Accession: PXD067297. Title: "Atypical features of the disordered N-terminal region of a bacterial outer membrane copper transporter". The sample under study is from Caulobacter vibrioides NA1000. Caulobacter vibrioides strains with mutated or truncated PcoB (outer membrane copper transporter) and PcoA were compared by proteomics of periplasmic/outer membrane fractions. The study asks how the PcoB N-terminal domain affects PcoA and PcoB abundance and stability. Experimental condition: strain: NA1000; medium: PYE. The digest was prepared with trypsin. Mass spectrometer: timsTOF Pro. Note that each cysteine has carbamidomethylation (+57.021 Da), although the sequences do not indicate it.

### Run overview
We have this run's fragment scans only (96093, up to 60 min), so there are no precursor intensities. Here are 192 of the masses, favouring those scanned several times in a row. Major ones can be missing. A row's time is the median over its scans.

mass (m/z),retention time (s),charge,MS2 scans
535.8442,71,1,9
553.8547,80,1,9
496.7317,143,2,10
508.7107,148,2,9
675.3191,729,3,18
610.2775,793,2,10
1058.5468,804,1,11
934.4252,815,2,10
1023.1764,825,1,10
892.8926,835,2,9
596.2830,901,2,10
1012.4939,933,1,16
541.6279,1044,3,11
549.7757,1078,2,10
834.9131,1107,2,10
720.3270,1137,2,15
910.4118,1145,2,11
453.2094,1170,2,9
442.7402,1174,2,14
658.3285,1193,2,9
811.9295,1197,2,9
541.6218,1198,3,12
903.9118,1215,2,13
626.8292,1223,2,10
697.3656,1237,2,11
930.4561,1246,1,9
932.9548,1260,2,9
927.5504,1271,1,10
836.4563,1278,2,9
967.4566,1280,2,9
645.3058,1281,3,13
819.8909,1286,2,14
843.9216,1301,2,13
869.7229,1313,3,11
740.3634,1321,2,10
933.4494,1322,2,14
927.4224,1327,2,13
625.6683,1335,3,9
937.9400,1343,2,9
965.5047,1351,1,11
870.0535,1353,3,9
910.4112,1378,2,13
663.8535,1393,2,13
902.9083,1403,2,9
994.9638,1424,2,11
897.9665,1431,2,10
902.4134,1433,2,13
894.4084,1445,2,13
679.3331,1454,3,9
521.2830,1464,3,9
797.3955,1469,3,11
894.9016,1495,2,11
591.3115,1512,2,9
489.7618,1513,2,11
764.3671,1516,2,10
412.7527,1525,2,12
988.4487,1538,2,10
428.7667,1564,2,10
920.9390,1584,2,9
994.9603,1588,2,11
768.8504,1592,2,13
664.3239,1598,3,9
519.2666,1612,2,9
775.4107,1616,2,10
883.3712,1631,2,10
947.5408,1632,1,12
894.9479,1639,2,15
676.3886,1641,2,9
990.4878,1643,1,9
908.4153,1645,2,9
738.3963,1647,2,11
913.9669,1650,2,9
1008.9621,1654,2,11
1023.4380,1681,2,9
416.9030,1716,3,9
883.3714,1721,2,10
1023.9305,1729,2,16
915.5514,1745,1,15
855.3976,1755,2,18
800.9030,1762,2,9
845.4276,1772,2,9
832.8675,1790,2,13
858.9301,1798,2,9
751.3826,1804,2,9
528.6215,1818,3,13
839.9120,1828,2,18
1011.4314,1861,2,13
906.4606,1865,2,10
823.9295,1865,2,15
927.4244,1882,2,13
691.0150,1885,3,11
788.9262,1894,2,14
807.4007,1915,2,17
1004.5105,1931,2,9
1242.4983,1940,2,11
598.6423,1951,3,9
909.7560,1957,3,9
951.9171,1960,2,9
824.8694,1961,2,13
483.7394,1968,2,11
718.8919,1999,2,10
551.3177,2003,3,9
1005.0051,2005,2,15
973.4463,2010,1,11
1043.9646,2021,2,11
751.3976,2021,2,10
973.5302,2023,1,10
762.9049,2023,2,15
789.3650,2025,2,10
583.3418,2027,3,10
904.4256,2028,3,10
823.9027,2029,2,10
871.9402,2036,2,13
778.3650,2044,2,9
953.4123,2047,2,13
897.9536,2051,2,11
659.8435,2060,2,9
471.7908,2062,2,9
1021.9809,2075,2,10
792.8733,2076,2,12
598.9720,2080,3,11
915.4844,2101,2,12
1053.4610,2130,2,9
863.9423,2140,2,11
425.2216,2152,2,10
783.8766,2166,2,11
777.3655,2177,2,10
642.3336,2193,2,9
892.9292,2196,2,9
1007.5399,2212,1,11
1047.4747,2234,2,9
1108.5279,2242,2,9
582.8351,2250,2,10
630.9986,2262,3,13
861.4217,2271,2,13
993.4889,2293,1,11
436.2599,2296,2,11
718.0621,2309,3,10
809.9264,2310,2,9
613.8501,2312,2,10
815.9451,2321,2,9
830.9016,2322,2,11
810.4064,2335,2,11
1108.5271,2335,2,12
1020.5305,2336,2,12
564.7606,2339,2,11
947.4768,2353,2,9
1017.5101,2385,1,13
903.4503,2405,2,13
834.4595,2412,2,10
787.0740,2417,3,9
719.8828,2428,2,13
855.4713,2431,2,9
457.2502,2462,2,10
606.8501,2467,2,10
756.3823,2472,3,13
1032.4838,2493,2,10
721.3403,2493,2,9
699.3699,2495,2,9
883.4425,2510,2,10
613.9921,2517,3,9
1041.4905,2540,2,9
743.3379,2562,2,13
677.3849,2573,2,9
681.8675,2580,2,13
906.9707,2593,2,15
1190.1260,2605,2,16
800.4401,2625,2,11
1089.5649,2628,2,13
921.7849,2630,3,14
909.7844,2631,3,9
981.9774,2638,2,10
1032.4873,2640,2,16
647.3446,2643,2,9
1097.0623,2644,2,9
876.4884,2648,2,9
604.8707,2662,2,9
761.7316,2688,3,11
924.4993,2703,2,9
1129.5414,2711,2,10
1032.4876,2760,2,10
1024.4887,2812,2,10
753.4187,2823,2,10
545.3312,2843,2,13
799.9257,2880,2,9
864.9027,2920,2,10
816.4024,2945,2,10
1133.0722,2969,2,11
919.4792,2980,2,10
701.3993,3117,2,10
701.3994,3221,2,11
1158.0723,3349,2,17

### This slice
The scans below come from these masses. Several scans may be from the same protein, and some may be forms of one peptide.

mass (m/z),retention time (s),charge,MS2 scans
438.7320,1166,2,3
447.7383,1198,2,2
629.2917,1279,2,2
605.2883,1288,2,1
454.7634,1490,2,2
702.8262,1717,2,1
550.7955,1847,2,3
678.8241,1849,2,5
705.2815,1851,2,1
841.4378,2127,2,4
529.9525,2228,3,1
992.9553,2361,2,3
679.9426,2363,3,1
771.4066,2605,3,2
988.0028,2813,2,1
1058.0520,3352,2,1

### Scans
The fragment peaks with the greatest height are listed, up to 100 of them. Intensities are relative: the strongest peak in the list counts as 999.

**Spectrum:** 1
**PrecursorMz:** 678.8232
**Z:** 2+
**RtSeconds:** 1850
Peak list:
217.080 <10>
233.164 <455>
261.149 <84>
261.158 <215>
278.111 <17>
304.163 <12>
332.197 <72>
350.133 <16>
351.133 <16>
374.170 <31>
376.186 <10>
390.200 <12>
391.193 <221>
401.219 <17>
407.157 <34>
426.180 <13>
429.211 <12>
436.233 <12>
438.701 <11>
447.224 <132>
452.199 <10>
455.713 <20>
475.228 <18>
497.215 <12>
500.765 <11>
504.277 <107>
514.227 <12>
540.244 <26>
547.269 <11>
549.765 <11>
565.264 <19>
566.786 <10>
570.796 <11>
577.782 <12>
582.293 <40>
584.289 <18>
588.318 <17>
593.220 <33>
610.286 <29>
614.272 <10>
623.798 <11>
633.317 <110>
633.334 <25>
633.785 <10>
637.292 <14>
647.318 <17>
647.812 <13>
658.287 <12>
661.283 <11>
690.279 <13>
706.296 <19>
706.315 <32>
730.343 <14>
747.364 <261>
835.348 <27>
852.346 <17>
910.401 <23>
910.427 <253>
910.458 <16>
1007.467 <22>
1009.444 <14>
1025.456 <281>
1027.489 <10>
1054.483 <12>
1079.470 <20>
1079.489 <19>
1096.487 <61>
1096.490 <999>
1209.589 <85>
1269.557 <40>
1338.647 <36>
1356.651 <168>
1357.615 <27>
Call: FIADYNEISER - 0.99
Ions assigned: 1096.490 (y(9)), 233.164 (a(2)), 1025.456 (y(8)), 747.364 (y(6)), 910.427 (y(7)), 391.193 (y(3)), 261.158 (b(2)), 1356.651 (p), 447.224 (b(4)), 633.317 (y(5)), 504.277 (y(4)), 332.197 (b(3)), 582.293 (a(5)), 407.157 (YNE internal), 706.315 (b(6)-H2O), 374.170 (y(3)-NH3), 610.286 (b(5)), 455.713 (y(7)^2), 1079.470 (y(9)-NH3), 278.111 (YN internal), 350.133 (ADY internal), 730.343 (y(6)-NH3), 429.211 (b(4)-H2O), 304.163 (y(2)), 217.080 (SE internal)

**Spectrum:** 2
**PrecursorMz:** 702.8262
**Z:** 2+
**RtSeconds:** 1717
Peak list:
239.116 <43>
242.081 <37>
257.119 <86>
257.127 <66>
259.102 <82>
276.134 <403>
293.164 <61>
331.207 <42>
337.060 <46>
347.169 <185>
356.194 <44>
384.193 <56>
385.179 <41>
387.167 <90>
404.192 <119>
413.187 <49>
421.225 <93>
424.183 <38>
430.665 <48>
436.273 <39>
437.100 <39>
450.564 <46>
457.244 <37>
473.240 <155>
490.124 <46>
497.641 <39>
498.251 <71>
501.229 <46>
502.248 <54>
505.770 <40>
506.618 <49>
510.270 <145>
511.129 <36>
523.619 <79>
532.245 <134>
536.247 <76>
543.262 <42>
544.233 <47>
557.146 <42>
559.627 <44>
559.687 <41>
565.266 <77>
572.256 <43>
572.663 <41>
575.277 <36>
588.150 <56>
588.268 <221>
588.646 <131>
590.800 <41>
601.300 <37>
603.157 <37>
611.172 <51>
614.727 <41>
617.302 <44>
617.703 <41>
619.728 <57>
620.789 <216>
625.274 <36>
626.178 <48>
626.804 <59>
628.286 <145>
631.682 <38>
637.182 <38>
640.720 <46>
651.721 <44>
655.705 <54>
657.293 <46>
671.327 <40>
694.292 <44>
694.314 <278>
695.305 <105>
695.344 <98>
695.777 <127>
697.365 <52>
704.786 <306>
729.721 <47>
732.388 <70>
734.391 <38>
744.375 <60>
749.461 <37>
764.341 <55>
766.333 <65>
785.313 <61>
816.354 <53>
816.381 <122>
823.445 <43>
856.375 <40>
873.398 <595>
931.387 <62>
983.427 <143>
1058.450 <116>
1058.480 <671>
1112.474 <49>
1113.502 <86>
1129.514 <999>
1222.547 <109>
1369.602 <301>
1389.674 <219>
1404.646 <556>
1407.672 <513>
Call: FQAGQGIDDYYK - 0.99
Ions assigned: 1129.514 (y(10)), 1058.480 (y(9)), 873.398 (y(7)), 1404.646 (p), 276.134 (b(2)), 694.314 (p-NH3^2), 588.268 (y(4)), 620.789 (y(11)-NH3^2), 347.169 (b(3)), 473.240 (y(3)), 532.245 (b(5)), 816.381 (y(6)), 404.192 (b(4)), 387.167 (b(4)-NH3), 565.266 (y(10)^2), 1112.474 (y(10)-NH3), 501.229 (y(8)^2), 356.194 (GQGI internal), 572.256 (b(6)-NH3), 856.375 (y(7)-NH3)

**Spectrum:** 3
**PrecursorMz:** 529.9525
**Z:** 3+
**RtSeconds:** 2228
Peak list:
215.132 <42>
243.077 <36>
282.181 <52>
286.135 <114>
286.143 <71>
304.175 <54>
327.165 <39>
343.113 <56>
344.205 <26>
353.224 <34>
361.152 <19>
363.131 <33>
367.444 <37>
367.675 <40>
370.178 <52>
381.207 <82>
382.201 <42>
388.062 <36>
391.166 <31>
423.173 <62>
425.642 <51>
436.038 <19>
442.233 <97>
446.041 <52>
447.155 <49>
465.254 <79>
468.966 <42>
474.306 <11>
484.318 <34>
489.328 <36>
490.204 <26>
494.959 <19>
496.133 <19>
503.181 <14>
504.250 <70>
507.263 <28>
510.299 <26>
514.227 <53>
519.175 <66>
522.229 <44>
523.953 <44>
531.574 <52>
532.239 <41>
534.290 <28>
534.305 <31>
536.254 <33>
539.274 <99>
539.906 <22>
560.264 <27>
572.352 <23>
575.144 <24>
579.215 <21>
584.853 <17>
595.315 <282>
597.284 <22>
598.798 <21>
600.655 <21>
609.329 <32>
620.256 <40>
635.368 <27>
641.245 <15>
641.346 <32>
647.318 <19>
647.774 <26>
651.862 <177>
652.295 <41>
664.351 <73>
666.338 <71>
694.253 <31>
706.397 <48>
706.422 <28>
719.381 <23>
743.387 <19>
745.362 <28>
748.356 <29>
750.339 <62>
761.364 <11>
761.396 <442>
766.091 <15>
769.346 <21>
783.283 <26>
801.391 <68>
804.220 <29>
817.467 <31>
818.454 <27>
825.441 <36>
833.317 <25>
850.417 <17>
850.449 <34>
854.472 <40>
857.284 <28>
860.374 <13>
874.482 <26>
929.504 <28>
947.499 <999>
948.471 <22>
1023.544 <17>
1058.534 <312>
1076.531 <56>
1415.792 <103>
Call: GDLLIEPTDKLSMR - 0.90
Ions assigned: 947.499 (y(8)), 1058.534 (y(9)-H2O), 595.315 (y(10)^2), 651.862 (y(11)^2), 1415.792 (y(12)), 442.233 (PTDK internal), 381.207 (b(4)-H2O), 465.254 (y(8)-H2O^2), 286.143 (b(3)), 1076.531 (y(9)), 523.953 (p-H2O^3), 850.449 (y(7)), 641.346 (b(6)), 929.504 (y(8)-H2O)

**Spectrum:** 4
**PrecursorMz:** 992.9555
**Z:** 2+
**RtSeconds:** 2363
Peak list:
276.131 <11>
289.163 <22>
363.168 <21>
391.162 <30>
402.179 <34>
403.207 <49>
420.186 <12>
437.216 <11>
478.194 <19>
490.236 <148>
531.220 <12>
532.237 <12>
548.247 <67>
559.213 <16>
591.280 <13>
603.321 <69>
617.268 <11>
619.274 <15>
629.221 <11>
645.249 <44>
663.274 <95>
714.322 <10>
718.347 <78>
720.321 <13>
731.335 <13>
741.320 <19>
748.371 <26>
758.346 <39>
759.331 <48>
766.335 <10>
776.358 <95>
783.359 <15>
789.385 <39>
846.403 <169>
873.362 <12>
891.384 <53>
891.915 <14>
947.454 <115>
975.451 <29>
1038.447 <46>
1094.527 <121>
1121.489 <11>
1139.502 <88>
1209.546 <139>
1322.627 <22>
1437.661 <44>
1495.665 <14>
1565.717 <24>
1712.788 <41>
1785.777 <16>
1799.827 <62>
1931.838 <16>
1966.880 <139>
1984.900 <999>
Call: NASFQDIDFTGADISNNR - 0.99
Ions assigned: 1984.900 (p), 846.403 (y(8)), 490.236 (y(4)), 1209.546 (y(11)), 1094.527 (y(10)), 947.454 (y(9)), 776.358 (b(7)), 663.274 (b(6)), 1139.502 (b(10)), 718.347 (y(6)), 603.321 (y(5)), 548.247 (b(5)), 1799.827 (y(16)), 891.384 (b(8)), 403.207 (y(3)), 759.331 (b(7)-NH3), 1038.447 (b(9)), 1437.661 (y(13)), 1712.788 (y(15)), 758.346 (b(7)-H2O), 789.385 (y(7)), 402.179 (b(4)-H2O), 391.162 (FQD internal), 1565.717 (y(14)), 289.163 (y(2)), 1322.627 (y(12)), 363.168 (SFQ internal), 478.194 (SFQD internal), 783.359 (y(14)^2), 1495.665 (b(14)), 873.362 (b(8)-H2O), 420.186 (b(4)), 531.220 (b(5)-NH3), 1121.489 (b(10)-H2O)

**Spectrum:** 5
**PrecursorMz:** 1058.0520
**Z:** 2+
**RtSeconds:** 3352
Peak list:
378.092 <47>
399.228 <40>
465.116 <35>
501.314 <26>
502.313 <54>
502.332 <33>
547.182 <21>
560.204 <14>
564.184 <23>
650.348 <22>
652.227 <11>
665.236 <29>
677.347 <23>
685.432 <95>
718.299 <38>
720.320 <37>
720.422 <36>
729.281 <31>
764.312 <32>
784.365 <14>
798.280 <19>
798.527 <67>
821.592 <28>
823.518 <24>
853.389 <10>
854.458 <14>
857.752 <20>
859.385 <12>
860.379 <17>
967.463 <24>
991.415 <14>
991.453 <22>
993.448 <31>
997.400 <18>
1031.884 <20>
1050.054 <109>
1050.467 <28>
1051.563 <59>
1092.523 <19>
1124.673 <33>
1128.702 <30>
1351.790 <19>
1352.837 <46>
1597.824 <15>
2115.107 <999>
Call: CCGVSSILNGPATLAIGGVLR - 0.90
Ions assigned: 2115.107 (p), 685.432 (y(7)), 798.527 (y(8)), 378.092 (b(3)), 1124.673 (y(12)), 764.312 (b(7)), 501.314 (y(5)), 564.184 (b(5)), 1351.790 (y(14)), 991.415 (b(9)), 859.385 (b(8)-H2O)

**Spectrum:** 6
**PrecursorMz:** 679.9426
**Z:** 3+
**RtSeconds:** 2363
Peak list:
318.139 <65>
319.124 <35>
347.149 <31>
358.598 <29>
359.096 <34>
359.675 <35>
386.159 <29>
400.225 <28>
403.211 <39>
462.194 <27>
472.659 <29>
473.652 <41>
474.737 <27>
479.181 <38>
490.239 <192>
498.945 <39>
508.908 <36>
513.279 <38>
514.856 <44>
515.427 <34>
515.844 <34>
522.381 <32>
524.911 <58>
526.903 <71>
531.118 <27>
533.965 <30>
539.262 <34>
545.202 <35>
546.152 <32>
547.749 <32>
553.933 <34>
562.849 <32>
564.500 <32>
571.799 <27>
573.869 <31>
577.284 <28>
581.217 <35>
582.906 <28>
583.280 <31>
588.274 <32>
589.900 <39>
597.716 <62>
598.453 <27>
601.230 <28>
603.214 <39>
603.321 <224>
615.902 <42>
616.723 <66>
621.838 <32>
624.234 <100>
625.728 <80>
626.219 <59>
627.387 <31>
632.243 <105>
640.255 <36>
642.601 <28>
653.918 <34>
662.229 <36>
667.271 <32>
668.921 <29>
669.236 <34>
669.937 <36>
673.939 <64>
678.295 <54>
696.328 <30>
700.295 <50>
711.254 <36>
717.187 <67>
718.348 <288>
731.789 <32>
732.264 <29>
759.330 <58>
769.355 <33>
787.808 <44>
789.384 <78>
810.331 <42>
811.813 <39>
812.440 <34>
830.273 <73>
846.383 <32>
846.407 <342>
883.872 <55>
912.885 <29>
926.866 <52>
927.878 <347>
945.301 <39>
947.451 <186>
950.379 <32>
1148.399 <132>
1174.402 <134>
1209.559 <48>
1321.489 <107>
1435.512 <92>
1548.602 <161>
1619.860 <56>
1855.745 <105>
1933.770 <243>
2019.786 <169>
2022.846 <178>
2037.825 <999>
Compared with scan 4, the neutral mass is about 52.91 Da heavier. Recurring here: scan 4's y(3), y(4), y(5), y(6), y(7), y(8), y(9) and y(11). Moved by the same mass: scan 4's b(14) to 1548.602.
Call: NASFQDIDFTGADISNNR, carrying an iron(III) ion in place of three protons (+52.911 Da) at an undetermined site - 0.90
Ions assigned: 2037.825 (p), 846.407 (y(8)), 718.348 (y(6)), 603.321 (y(5)), 490.239 (y(4)), 947.451 (y(9)), 1548.602 (b(14)), 1174.402 (b(10)-H2O), 1435.512 (b(13)), 789.384 (y(7)), 673.939 (p-H2O^3), 926.866 (y(16)^2), 1209.559 (y(11)), 403.211 (y(3)), 359.675 (y(6)^2), 539.262 (y(10)-NH3^2)

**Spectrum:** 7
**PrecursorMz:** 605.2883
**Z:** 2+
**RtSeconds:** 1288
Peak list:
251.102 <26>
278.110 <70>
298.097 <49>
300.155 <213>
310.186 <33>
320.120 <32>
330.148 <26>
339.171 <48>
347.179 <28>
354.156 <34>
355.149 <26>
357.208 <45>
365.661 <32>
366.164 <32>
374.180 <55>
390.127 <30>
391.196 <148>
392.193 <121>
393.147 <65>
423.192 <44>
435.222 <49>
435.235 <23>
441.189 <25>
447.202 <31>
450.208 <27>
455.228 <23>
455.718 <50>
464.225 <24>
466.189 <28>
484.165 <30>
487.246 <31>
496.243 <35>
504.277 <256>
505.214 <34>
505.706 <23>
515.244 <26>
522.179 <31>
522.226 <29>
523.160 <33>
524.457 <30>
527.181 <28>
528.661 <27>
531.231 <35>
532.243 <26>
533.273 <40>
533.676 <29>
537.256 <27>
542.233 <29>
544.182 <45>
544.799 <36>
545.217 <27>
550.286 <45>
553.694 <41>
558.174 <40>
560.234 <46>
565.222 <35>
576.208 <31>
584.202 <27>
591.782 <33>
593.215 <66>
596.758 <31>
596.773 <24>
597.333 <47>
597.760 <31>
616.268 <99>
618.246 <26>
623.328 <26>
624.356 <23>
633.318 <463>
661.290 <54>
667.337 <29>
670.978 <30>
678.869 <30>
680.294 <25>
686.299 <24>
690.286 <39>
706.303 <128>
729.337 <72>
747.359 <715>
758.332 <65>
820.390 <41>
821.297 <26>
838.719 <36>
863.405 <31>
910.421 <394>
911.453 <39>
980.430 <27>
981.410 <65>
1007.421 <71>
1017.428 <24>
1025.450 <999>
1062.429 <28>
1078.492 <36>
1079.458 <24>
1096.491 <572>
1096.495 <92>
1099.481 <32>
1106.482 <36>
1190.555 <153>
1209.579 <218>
Relative to scan 1, the neutral mass is about 147.07 Da lighter. Shared peaks include that scan's y(3), y(4), y(5), y(6), y(7), y(7)^2, y(8) and y(9). Shifted by that mass: that scan's b(4) to 300.155 (b(3) here).
Call: IADYNEISER - 0.99
Ions assigned: 1025.450 (y(8)), 747.359 (y(6)), 1096.491 (y(9)), 633.318 (y(5)), 910.421 (y(7)), 504.277 (y(4)), 1209.579 (p), 300.155 (b(3)), 391.196 (y(3)), 706.303 (b(6)), 374.180 (y(6)^2), 455.718 (y(7)^2), 560.234 (b(5)-NH3), 1078.492 (y(9)-H2O), 487.246 (y(4)-NH3), 447.202 (y(7)-NH3^2), 522.179 (DYNE internal), 596.773 (p-NH3^2), 1079.458 (y(9)-NH3)

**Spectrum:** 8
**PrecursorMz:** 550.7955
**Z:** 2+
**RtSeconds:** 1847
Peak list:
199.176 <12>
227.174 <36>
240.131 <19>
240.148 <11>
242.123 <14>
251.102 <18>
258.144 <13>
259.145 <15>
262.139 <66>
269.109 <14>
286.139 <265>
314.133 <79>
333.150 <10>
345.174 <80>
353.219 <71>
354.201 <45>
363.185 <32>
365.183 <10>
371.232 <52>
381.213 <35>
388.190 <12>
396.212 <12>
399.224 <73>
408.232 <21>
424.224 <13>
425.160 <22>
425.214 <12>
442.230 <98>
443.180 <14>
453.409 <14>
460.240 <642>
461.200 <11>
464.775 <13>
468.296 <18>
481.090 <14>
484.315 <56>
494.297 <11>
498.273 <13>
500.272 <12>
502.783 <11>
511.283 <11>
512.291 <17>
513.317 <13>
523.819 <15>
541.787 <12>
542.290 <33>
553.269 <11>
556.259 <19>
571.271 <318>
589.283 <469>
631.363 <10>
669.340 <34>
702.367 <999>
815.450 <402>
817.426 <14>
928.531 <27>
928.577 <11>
Against scan 3, the neutral mass is about 487.26 Da lighter. Shared peaks include scan 3's b(3). Moved by the same mass, divided by the ion's charge: that scan's y(7) to 363.185 (y(3) here), y(8) to 460.240 (y(4) here), y(9) to 589.283 (y(5) here), y(11)^2 to 408.232 (y(7)^2 here), y(12) to 928.531 (y(8) here).
Call: GDLLIEPTDK - 0.99
Ions assigned: 702.367 (y(6)), 460.240 (y(4)), 589.283 (y(5)), 815.450 (y(7)), 571.271 (y(5)-H2O), 286.139 (b(3)), 442.230 (y(4)-H2O), 345.174 (y(3)-H2O), 314.133 (PTD internal), 399.224 (b(4)), 262.139 (y(2)), 227.174 (LL internal), 381.213 (b(4)-H2O), 542.290 (p-NH3^2), 363.185 (y(3)), 928.531 (y(8)), 408.232 (y(7)^2), 443.180 (EPTD internal), 258.144 (a(3)), 464.775 (y(8)^2), 541.787 (p-H2O^2), 494.297 (b(5)-H2O)

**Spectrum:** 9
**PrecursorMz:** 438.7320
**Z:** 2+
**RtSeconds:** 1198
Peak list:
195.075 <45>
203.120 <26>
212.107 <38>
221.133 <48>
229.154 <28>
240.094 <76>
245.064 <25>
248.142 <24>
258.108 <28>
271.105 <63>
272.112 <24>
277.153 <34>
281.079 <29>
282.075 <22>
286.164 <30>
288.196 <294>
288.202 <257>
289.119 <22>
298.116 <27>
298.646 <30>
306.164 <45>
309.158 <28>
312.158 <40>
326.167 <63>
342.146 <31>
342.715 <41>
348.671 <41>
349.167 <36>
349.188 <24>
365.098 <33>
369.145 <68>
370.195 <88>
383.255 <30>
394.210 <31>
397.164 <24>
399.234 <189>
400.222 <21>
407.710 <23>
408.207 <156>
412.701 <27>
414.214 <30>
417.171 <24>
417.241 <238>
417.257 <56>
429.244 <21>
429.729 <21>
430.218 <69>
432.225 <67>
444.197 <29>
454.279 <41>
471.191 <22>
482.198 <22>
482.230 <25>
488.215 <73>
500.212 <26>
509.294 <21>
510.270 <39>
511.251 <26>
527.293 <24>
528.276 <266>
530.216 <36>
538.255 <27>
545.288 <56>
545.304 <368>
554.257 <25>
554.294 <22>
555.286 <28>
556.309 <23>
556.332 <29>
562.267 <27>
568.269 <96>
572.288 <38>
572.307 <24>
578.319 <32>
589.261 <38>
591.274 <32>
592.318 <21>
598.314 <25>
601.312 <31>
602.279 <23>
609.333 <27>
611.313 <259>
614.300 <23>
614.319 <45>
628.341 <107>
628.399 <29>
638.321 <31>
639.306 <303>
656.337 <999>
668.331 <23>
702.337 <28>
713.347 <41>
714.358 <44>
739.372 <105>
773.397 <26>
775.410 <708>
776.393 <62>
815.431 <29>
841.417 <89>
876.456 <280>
Call: TFT[Dehydrated]QEIR - 0.80; else TFT[Dehydrated]QELR - 0.10
Ions assigned, taking the likeliest candidate: 775.410 (y(6)), 545.304 (y(4)), 876.456 (p), 528.276 (y(4)-NH3), 611.313 (y(5)-NH3), 288.202 (y(2)), 417.241 (y(3)), 399.234 (y(3)-H2O), 628.341 (y(5)), 488.215 (FT[Dehydrated]QE internal), 430.218 (p-NH3^2), 306.164 (y(5)-NH3^2), 589.261 (b(5)), 527.293 (y(4)-H2O), 400.222 (y(3)-NH3), 429.729 (p-H2O^2)

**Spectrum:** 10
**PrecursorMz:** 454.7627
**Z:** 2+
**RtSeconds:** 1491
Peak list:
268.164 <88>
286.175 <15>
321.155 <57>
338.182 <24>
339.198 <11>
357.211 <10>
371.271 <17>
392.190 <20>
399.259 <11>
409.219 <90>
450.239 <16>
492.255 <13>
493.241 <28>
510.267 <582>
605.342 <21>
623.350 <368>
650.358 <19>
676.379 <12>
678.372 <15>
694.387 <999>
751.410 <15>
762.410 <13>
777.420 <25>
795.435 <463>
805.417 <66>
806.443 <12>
Call: LTAITAYR - 0.99
Ions assigned: 694.387 (y(6)), 510.267 (y(4)), 795.435 (y(7)), 623.350 (y(5)), 409.219 (y(3)), 268.164 (b(3)-H2O), 321.155 (y(2)-NH3), 493.241 (y(4)-NH3), 777.420 (y(7)-H2O), 338.182 (y(2)), 605.342 (y(5)-H2O), 392.190 (y(3)-NH3), 286.175 (b(3)), 492.255 (y(4)-H2O), 676.379 (y(6)-H2O), 399.259 (b(4)), 357.211 (AITA internal)

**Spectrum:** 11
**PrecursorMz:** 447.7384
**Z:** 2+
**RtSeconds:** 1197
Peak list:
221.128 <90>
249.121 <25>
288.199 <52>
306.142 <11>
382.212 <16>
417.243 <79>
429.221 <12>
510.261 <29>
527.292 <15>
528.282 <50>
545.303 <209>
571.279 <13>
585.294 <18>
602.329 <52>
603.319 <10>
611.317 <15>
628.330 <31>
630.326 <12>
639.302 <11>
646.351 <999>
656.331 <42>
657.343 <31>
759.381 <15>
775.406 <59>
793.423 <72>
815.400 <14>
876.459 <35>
Call: TFTQEIR - 0.65; else TFTQELR - 0.30
Ions assigned, taking the likeliest candidate: 646.351 (y(5)), 545.303 (y(4)), 221.128 (a(2)), 417.243 (y(3)), 793.423 (y(6)), 775.406 (y(6)-H2O), 288.199 (y(2)), 528.282 (y(4)-NH3), 628.330 (y(5)-H2O), 249.121 (b(2)), 527.292 (y(4)-H2O)

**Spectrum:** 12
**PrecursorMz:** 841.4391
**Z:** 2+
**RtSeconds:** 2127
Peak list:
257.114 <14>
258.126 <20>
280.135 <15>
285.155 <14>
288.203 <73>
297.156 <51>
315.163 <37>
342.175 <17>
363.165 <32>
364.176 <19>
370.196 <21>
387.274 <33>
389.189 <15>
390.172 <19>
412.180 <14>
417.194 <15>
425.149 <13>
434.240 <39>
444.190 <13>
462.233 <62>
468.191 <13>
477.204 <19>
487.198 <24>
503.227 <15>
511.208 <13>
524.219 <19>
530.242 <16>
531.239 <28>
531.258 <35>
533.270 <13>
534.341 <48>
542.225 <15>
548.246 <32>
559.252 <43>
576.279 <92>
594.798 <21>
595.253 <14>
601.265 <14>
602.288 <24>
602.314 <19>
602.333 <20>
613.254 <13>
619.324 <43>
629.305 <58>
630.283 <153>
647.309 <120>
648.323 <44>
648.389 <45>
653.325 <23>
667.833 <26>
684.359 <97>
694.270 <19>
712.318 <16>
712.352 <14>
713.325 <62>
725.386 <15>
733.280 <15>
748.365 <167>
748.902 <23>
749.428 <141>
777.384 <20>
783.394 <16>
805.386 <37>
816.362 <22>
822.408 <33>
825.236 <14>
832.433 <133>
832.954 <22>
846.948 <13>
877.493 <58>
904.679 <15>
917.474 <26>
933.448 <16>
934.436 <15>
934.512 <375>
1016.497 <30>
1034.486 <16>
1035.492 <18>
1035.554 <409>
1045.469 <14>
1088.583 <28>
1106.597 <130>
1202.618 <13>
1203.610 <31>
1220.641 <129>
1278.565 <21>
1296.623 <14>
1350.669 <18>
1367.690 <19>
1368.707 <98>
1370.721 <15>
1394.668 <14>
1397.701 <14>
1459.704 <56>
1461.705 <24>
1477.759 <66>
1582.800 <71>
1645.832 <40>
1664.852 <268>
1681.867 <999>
Call: VSQFNATGQTNFVIR - 0.99
Ions assigned: 1681.867 (p), 1035.554 (y(9)), 934.512 (y(8)), 748.365 (b(7)), 630.283 (b(6)-NH3), 749.428 (y(6)), 832.433 (p-H2O^2), 1106.597 (y(10)), 1220.641 (y(11)), 647.309 (b(6)), 684.359 (y(12)^2), 576.279 (b(5)), 288.203 (y(2)), 1582.800 (y(14)), 1477.759 (y(13)-H2O), 462.233 (b(4)), 629.305 (b(6)-H2O), 877.493 (y(7)), 297.156 (b(3)-H2O), 534.341 (y(4)), 648.389 (y(5)), 619.324 (a(6)), 559.252 (b(5)-NH3), 434.240 (a(4)), 805.386 (b(8)), 315.163 (b(3)), 387.274 (y(3)), 363.165 (SQF internal), 1203.610 (y(11)-NH3), 1016.497 (b(10)-H2O), 1088.583 (y(10)-H2O), 917.474 (y(8)-NH3), 1278.565 (b(12)-NH3), 602.314 (y(11)-NH3^2), 1367.690 (y(12)), 1035.492 (b(10) M+1), 1350.669 (y(12)-NH3), 1034.486 (b(10)), 933.448 (b(9)), 783.394 (y(14)-NH3^2), 1394.668 (b(13)), 1202.618 (y(11)-H2O)

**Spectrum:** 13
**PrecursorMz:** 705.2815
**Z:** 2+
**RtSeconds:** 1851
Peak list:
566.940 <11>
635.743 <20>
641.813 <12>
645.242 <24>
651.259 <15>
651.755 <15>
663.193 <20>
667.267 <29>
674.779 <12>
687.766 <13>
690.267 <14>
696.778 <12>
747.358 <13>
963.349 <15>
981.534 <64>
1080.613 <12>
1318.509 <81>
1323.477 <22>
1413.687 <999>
Call: not identified

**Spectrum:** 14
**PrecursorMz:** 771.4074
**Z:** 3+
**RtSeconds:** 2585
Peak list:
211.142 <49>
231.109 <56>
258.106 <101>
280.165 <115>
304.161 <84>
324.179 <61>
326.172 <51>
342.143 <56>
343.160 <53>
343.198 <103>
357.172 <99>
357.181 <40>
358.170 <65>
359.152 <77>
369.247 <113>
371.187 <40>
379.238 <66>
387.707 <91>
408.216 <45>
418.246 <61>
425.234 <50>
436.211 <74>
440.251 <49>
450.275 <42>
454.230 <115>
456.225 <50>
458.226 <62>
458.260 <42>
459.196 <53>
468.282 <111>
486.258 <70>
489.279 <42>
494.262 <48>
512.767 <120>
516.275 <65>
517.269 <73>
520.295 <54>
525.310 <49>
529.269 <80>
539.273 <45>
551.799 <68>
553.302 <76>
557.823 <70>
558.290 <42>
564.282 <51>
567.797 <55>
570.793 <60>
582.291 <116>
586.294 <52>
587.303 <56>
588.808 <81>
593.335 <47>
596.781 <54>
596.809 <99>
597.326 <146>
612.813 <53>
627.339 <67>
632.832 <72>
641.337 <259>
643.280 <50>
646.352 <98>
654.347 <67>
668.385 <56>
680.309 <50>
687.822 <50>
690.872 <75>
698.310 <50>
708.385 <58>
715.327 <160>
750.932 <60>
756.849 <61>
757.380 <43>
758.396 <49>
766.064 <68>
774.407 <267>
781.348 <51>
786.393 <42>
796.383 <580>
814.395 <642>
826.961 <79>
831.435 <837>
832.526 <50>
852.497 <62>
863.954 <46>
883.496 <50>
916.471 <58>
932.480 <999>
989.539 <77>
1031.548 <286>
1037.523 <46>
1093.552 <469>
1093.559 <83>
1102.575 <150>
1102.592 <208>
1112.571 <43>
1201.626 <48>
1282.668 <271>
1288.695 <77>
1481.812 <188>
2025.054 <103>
Call: EQTLQDVPISVAVTGQQTIER - 0.99
Ions assigned: 932.480 (y(8)), 831.435 (y(7)), 814.395 (b(7)), 796.383 (b(7)-H2O), 1093.552 (b(10)-H2O), 1031.548 (y(9)), 774.407 (y(6)), 1102.592 (y(10)), 1481.812 (b(14)), 715.327 (b(6)), 582.291 (b(5)-H2O), 454.230 (b(4)-H2O), 468.282 (PISVA internal), 343.198 (QTL internal), 258.106 (b(2)), 646.352 (y(5)), 387.707 (y(6)^2), 304.161 (y(2)), 359.152 (b(3)), 1288.695 (y(12)), 551.799 (y(10)^2), 358.170 (QQT internal), 516.275 (y(9)^2), 458.226 (y(8)-NH3^2), 343.160 (QDV internal), 698.310 (b(6)-NH3), 757.380 (y(6)-NH3)

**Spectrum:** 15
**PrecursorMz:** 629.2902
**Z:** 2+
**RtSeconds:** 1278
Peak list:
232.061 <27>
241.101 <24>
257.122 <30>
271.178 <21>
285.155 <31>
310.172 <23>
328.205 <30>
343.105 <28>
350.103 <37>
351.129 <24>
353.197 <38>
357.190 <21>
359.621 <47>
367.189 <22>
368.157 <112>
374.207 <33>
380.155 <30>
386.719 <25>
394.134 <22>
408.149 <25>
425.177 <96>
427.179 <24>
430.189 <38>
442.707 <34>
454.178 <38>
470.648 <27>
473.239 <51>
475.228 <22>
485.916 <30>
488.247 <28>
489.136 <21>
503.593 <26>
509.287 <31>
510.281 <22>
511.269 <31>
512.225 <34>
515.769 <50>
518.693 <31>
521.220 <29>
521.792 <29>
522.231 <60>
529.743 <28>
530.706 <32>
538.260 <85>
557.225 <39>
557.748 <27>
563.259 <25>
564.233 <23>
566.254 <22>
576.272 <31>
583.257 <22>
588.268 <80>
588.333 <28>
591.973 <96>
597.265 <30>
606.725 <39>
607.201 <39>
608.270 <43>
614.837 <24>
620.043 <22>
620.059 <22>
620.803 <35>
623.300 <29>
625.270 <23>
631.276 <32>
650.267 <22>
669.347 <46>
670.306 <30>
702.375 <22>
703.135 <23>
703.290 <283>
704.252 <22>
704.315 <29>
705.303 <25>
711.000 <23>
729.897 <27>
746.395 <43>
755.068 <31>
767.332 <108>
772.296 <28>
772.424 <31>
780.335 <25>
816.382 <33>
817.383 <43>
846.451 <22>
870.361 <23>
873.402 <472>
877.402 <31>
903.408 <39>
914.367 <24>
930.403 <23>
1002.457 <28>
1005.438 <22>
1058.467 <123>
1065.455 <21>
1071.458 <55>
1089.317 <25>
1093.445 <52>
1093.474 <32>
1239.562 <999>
Compared with scan 2, the neutral mass is about 147.07 Da lighter. Shared peaks include scan 2's y(3), y(4), y(6), y(7) and y(9). Shifted by that mass: that scan's b(4) to 257.122 (b(3) here).
Call: QAGQGIDDYYK - 0.99
Ions assigned: 873.402 (y(7)), 703.290 (y(5)), 1058.467 (y(9)), 368.157 (b(4)-NH3), 767.332 (b(8)-H2O), 425.177 (b(5)-NH3), 538.260 (b(6)-NH3), 588.268 (y(4)), 1093.445 (b(10)-H2O), 473.239 (y(3)), 816.382 (y(6)), 257.122 (b(3)), 670.306 (b(7)), 521.220 (y(9)-NH3^2), 529.743 (y(9)^2), 310.172 (y(2)), 930.403 (b(9)-H2O)

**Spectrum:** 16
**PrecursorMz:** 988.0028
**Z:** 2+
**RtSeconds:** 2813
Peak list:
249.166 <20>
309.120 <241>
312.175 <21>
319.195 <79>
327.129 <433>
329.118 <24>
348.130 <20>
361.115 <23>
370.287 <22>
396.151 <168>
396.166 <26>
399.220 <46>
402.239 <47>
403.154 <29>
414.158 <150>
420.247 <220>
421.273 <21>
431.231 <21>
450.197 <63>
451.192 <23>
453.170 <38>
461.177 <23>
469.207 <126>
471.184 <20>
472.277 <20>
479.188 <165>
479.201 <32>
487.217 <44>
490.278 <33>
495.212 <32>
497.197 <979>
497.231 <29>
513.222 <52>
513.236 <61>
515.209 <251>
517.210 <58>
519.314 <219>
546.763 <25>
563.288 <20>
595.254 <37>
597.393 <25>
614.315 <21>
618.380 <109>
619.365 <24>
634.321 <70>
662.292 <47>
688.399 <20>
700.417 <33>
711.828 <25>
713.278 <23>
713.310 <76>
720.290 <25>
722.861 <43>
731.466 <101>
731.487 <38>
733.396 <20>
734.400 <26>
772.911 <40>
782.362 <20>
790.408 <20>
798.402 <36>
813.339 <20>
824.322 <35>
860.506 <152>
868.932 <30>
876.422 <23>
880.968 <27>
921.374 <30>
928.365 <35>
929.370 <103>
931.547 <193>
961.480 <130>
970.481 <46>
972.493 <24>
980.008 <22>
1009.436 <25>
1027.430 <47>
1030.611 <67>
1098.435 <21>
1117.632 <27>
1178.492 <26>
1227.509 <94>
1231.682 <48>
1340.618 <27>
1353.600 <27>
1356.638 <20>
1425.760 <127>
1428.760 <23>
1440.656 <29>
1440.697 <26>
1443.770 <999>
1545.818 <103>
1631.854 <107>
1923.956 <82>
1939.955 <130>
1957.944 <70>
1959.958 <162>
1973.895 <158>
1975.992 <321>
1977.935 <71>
Call: QSQSTPDNSVAEIVVTATK - 0.99
Ions assigned: 1443.770 (y(14)), 327.129 (b(3)-NH3), 515.209 (b(5)-NH3), 420.247 (y(4)), 519.314 (y(5)), 931.547 (y(9)), 860.506 (y(8)), 414.158 (b(4)-NH3), 1425.760 (y(14)-H2O), 618.380 (y(6)), 1631.854 (y(16)), 731.466 (y(7)), 1227.509 (b(12)-NH3), 319.195 (y(3)), 1030.611 (y(10)), 1231.682 (y(12)), 402.239 (y(4)-H2O), 1027.430 (b(10)-NH3), 772.911 (y(15)^2), 928.365 (b(9)-NH3), 1117.632 (y(11))

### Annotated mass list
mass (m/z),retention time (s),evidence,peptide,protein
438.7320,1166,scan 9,TFT[Dehydrated]QEIR (I or L uncertain),TonB-dependent receptor (A0A0H3C705)
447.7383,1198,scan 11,TFTQEIR (I or L uncertain),TonB-dependent receptor (A0A0H3C705)
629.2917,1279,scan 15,QAGQGIDDYYK,TonB-dependent receptor (A0A0H3C705)
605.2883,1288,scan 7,IADYNEISER,TonB-dependent receptor (A0A0H3C705)
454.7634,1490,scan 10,LTAITAYR,TonB-dependent receptor (A0A0H3C705)
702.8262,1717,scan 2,FQAGQGIDDYYK,TonB-dependent receptor (A0A0H3C705)
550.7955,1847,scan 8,GDLLIEPTDK,TonB-dependent receptor (A0A0H3C705)
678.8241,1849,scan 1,FIADYNEISER,TonB-dependent receptor (A0A0H3C705)
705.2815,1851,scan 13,unknown,-
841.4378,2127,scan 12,VSQFNATGQTNFVIR,TonB-dependent receptor (A0A0H3C705)
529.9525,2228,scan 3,GDLLIEPTDKLSMR,TonB-dependent receptor (A0A0H3C705)
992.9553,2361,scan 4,NASFQDIDFTGADISNNR,TonB-dependent receptor (A0A0H3C705)
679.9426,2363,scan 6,"NASFQDIDFTGADISNNR and an iron(III) ion in place of three protons (+52.911 Da), position not fixed by the fragments",TonB-dependent receptor (A0A0H3C705)
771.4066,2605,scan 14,EQTLQDVPISVAVTGQQTIER,TonB-dependent receptor (A0A0H3C705)
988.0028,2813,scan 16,QSQSTPDNSVAEIVVTATK,TonB-dependent receptor (A0A0H3C705)
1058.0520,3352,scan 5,CCGVSSILNGPATLAIGGVLR,TonB-dependent receptor (A0A0H3C705)

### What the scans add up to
- Scans 1, 2, 3, 4, 5, 6, 7, 8, 9, 10, 11, 12, 14, 15 and 16: 13 peptides of TonB-dependent receptor (CCNA_01042, A0A0H3C705). These scans cover residues 23-41, 43-63, 81-95, 228-273, 315-322, 326-343, 350-356 and 444-455 of its 831 residues.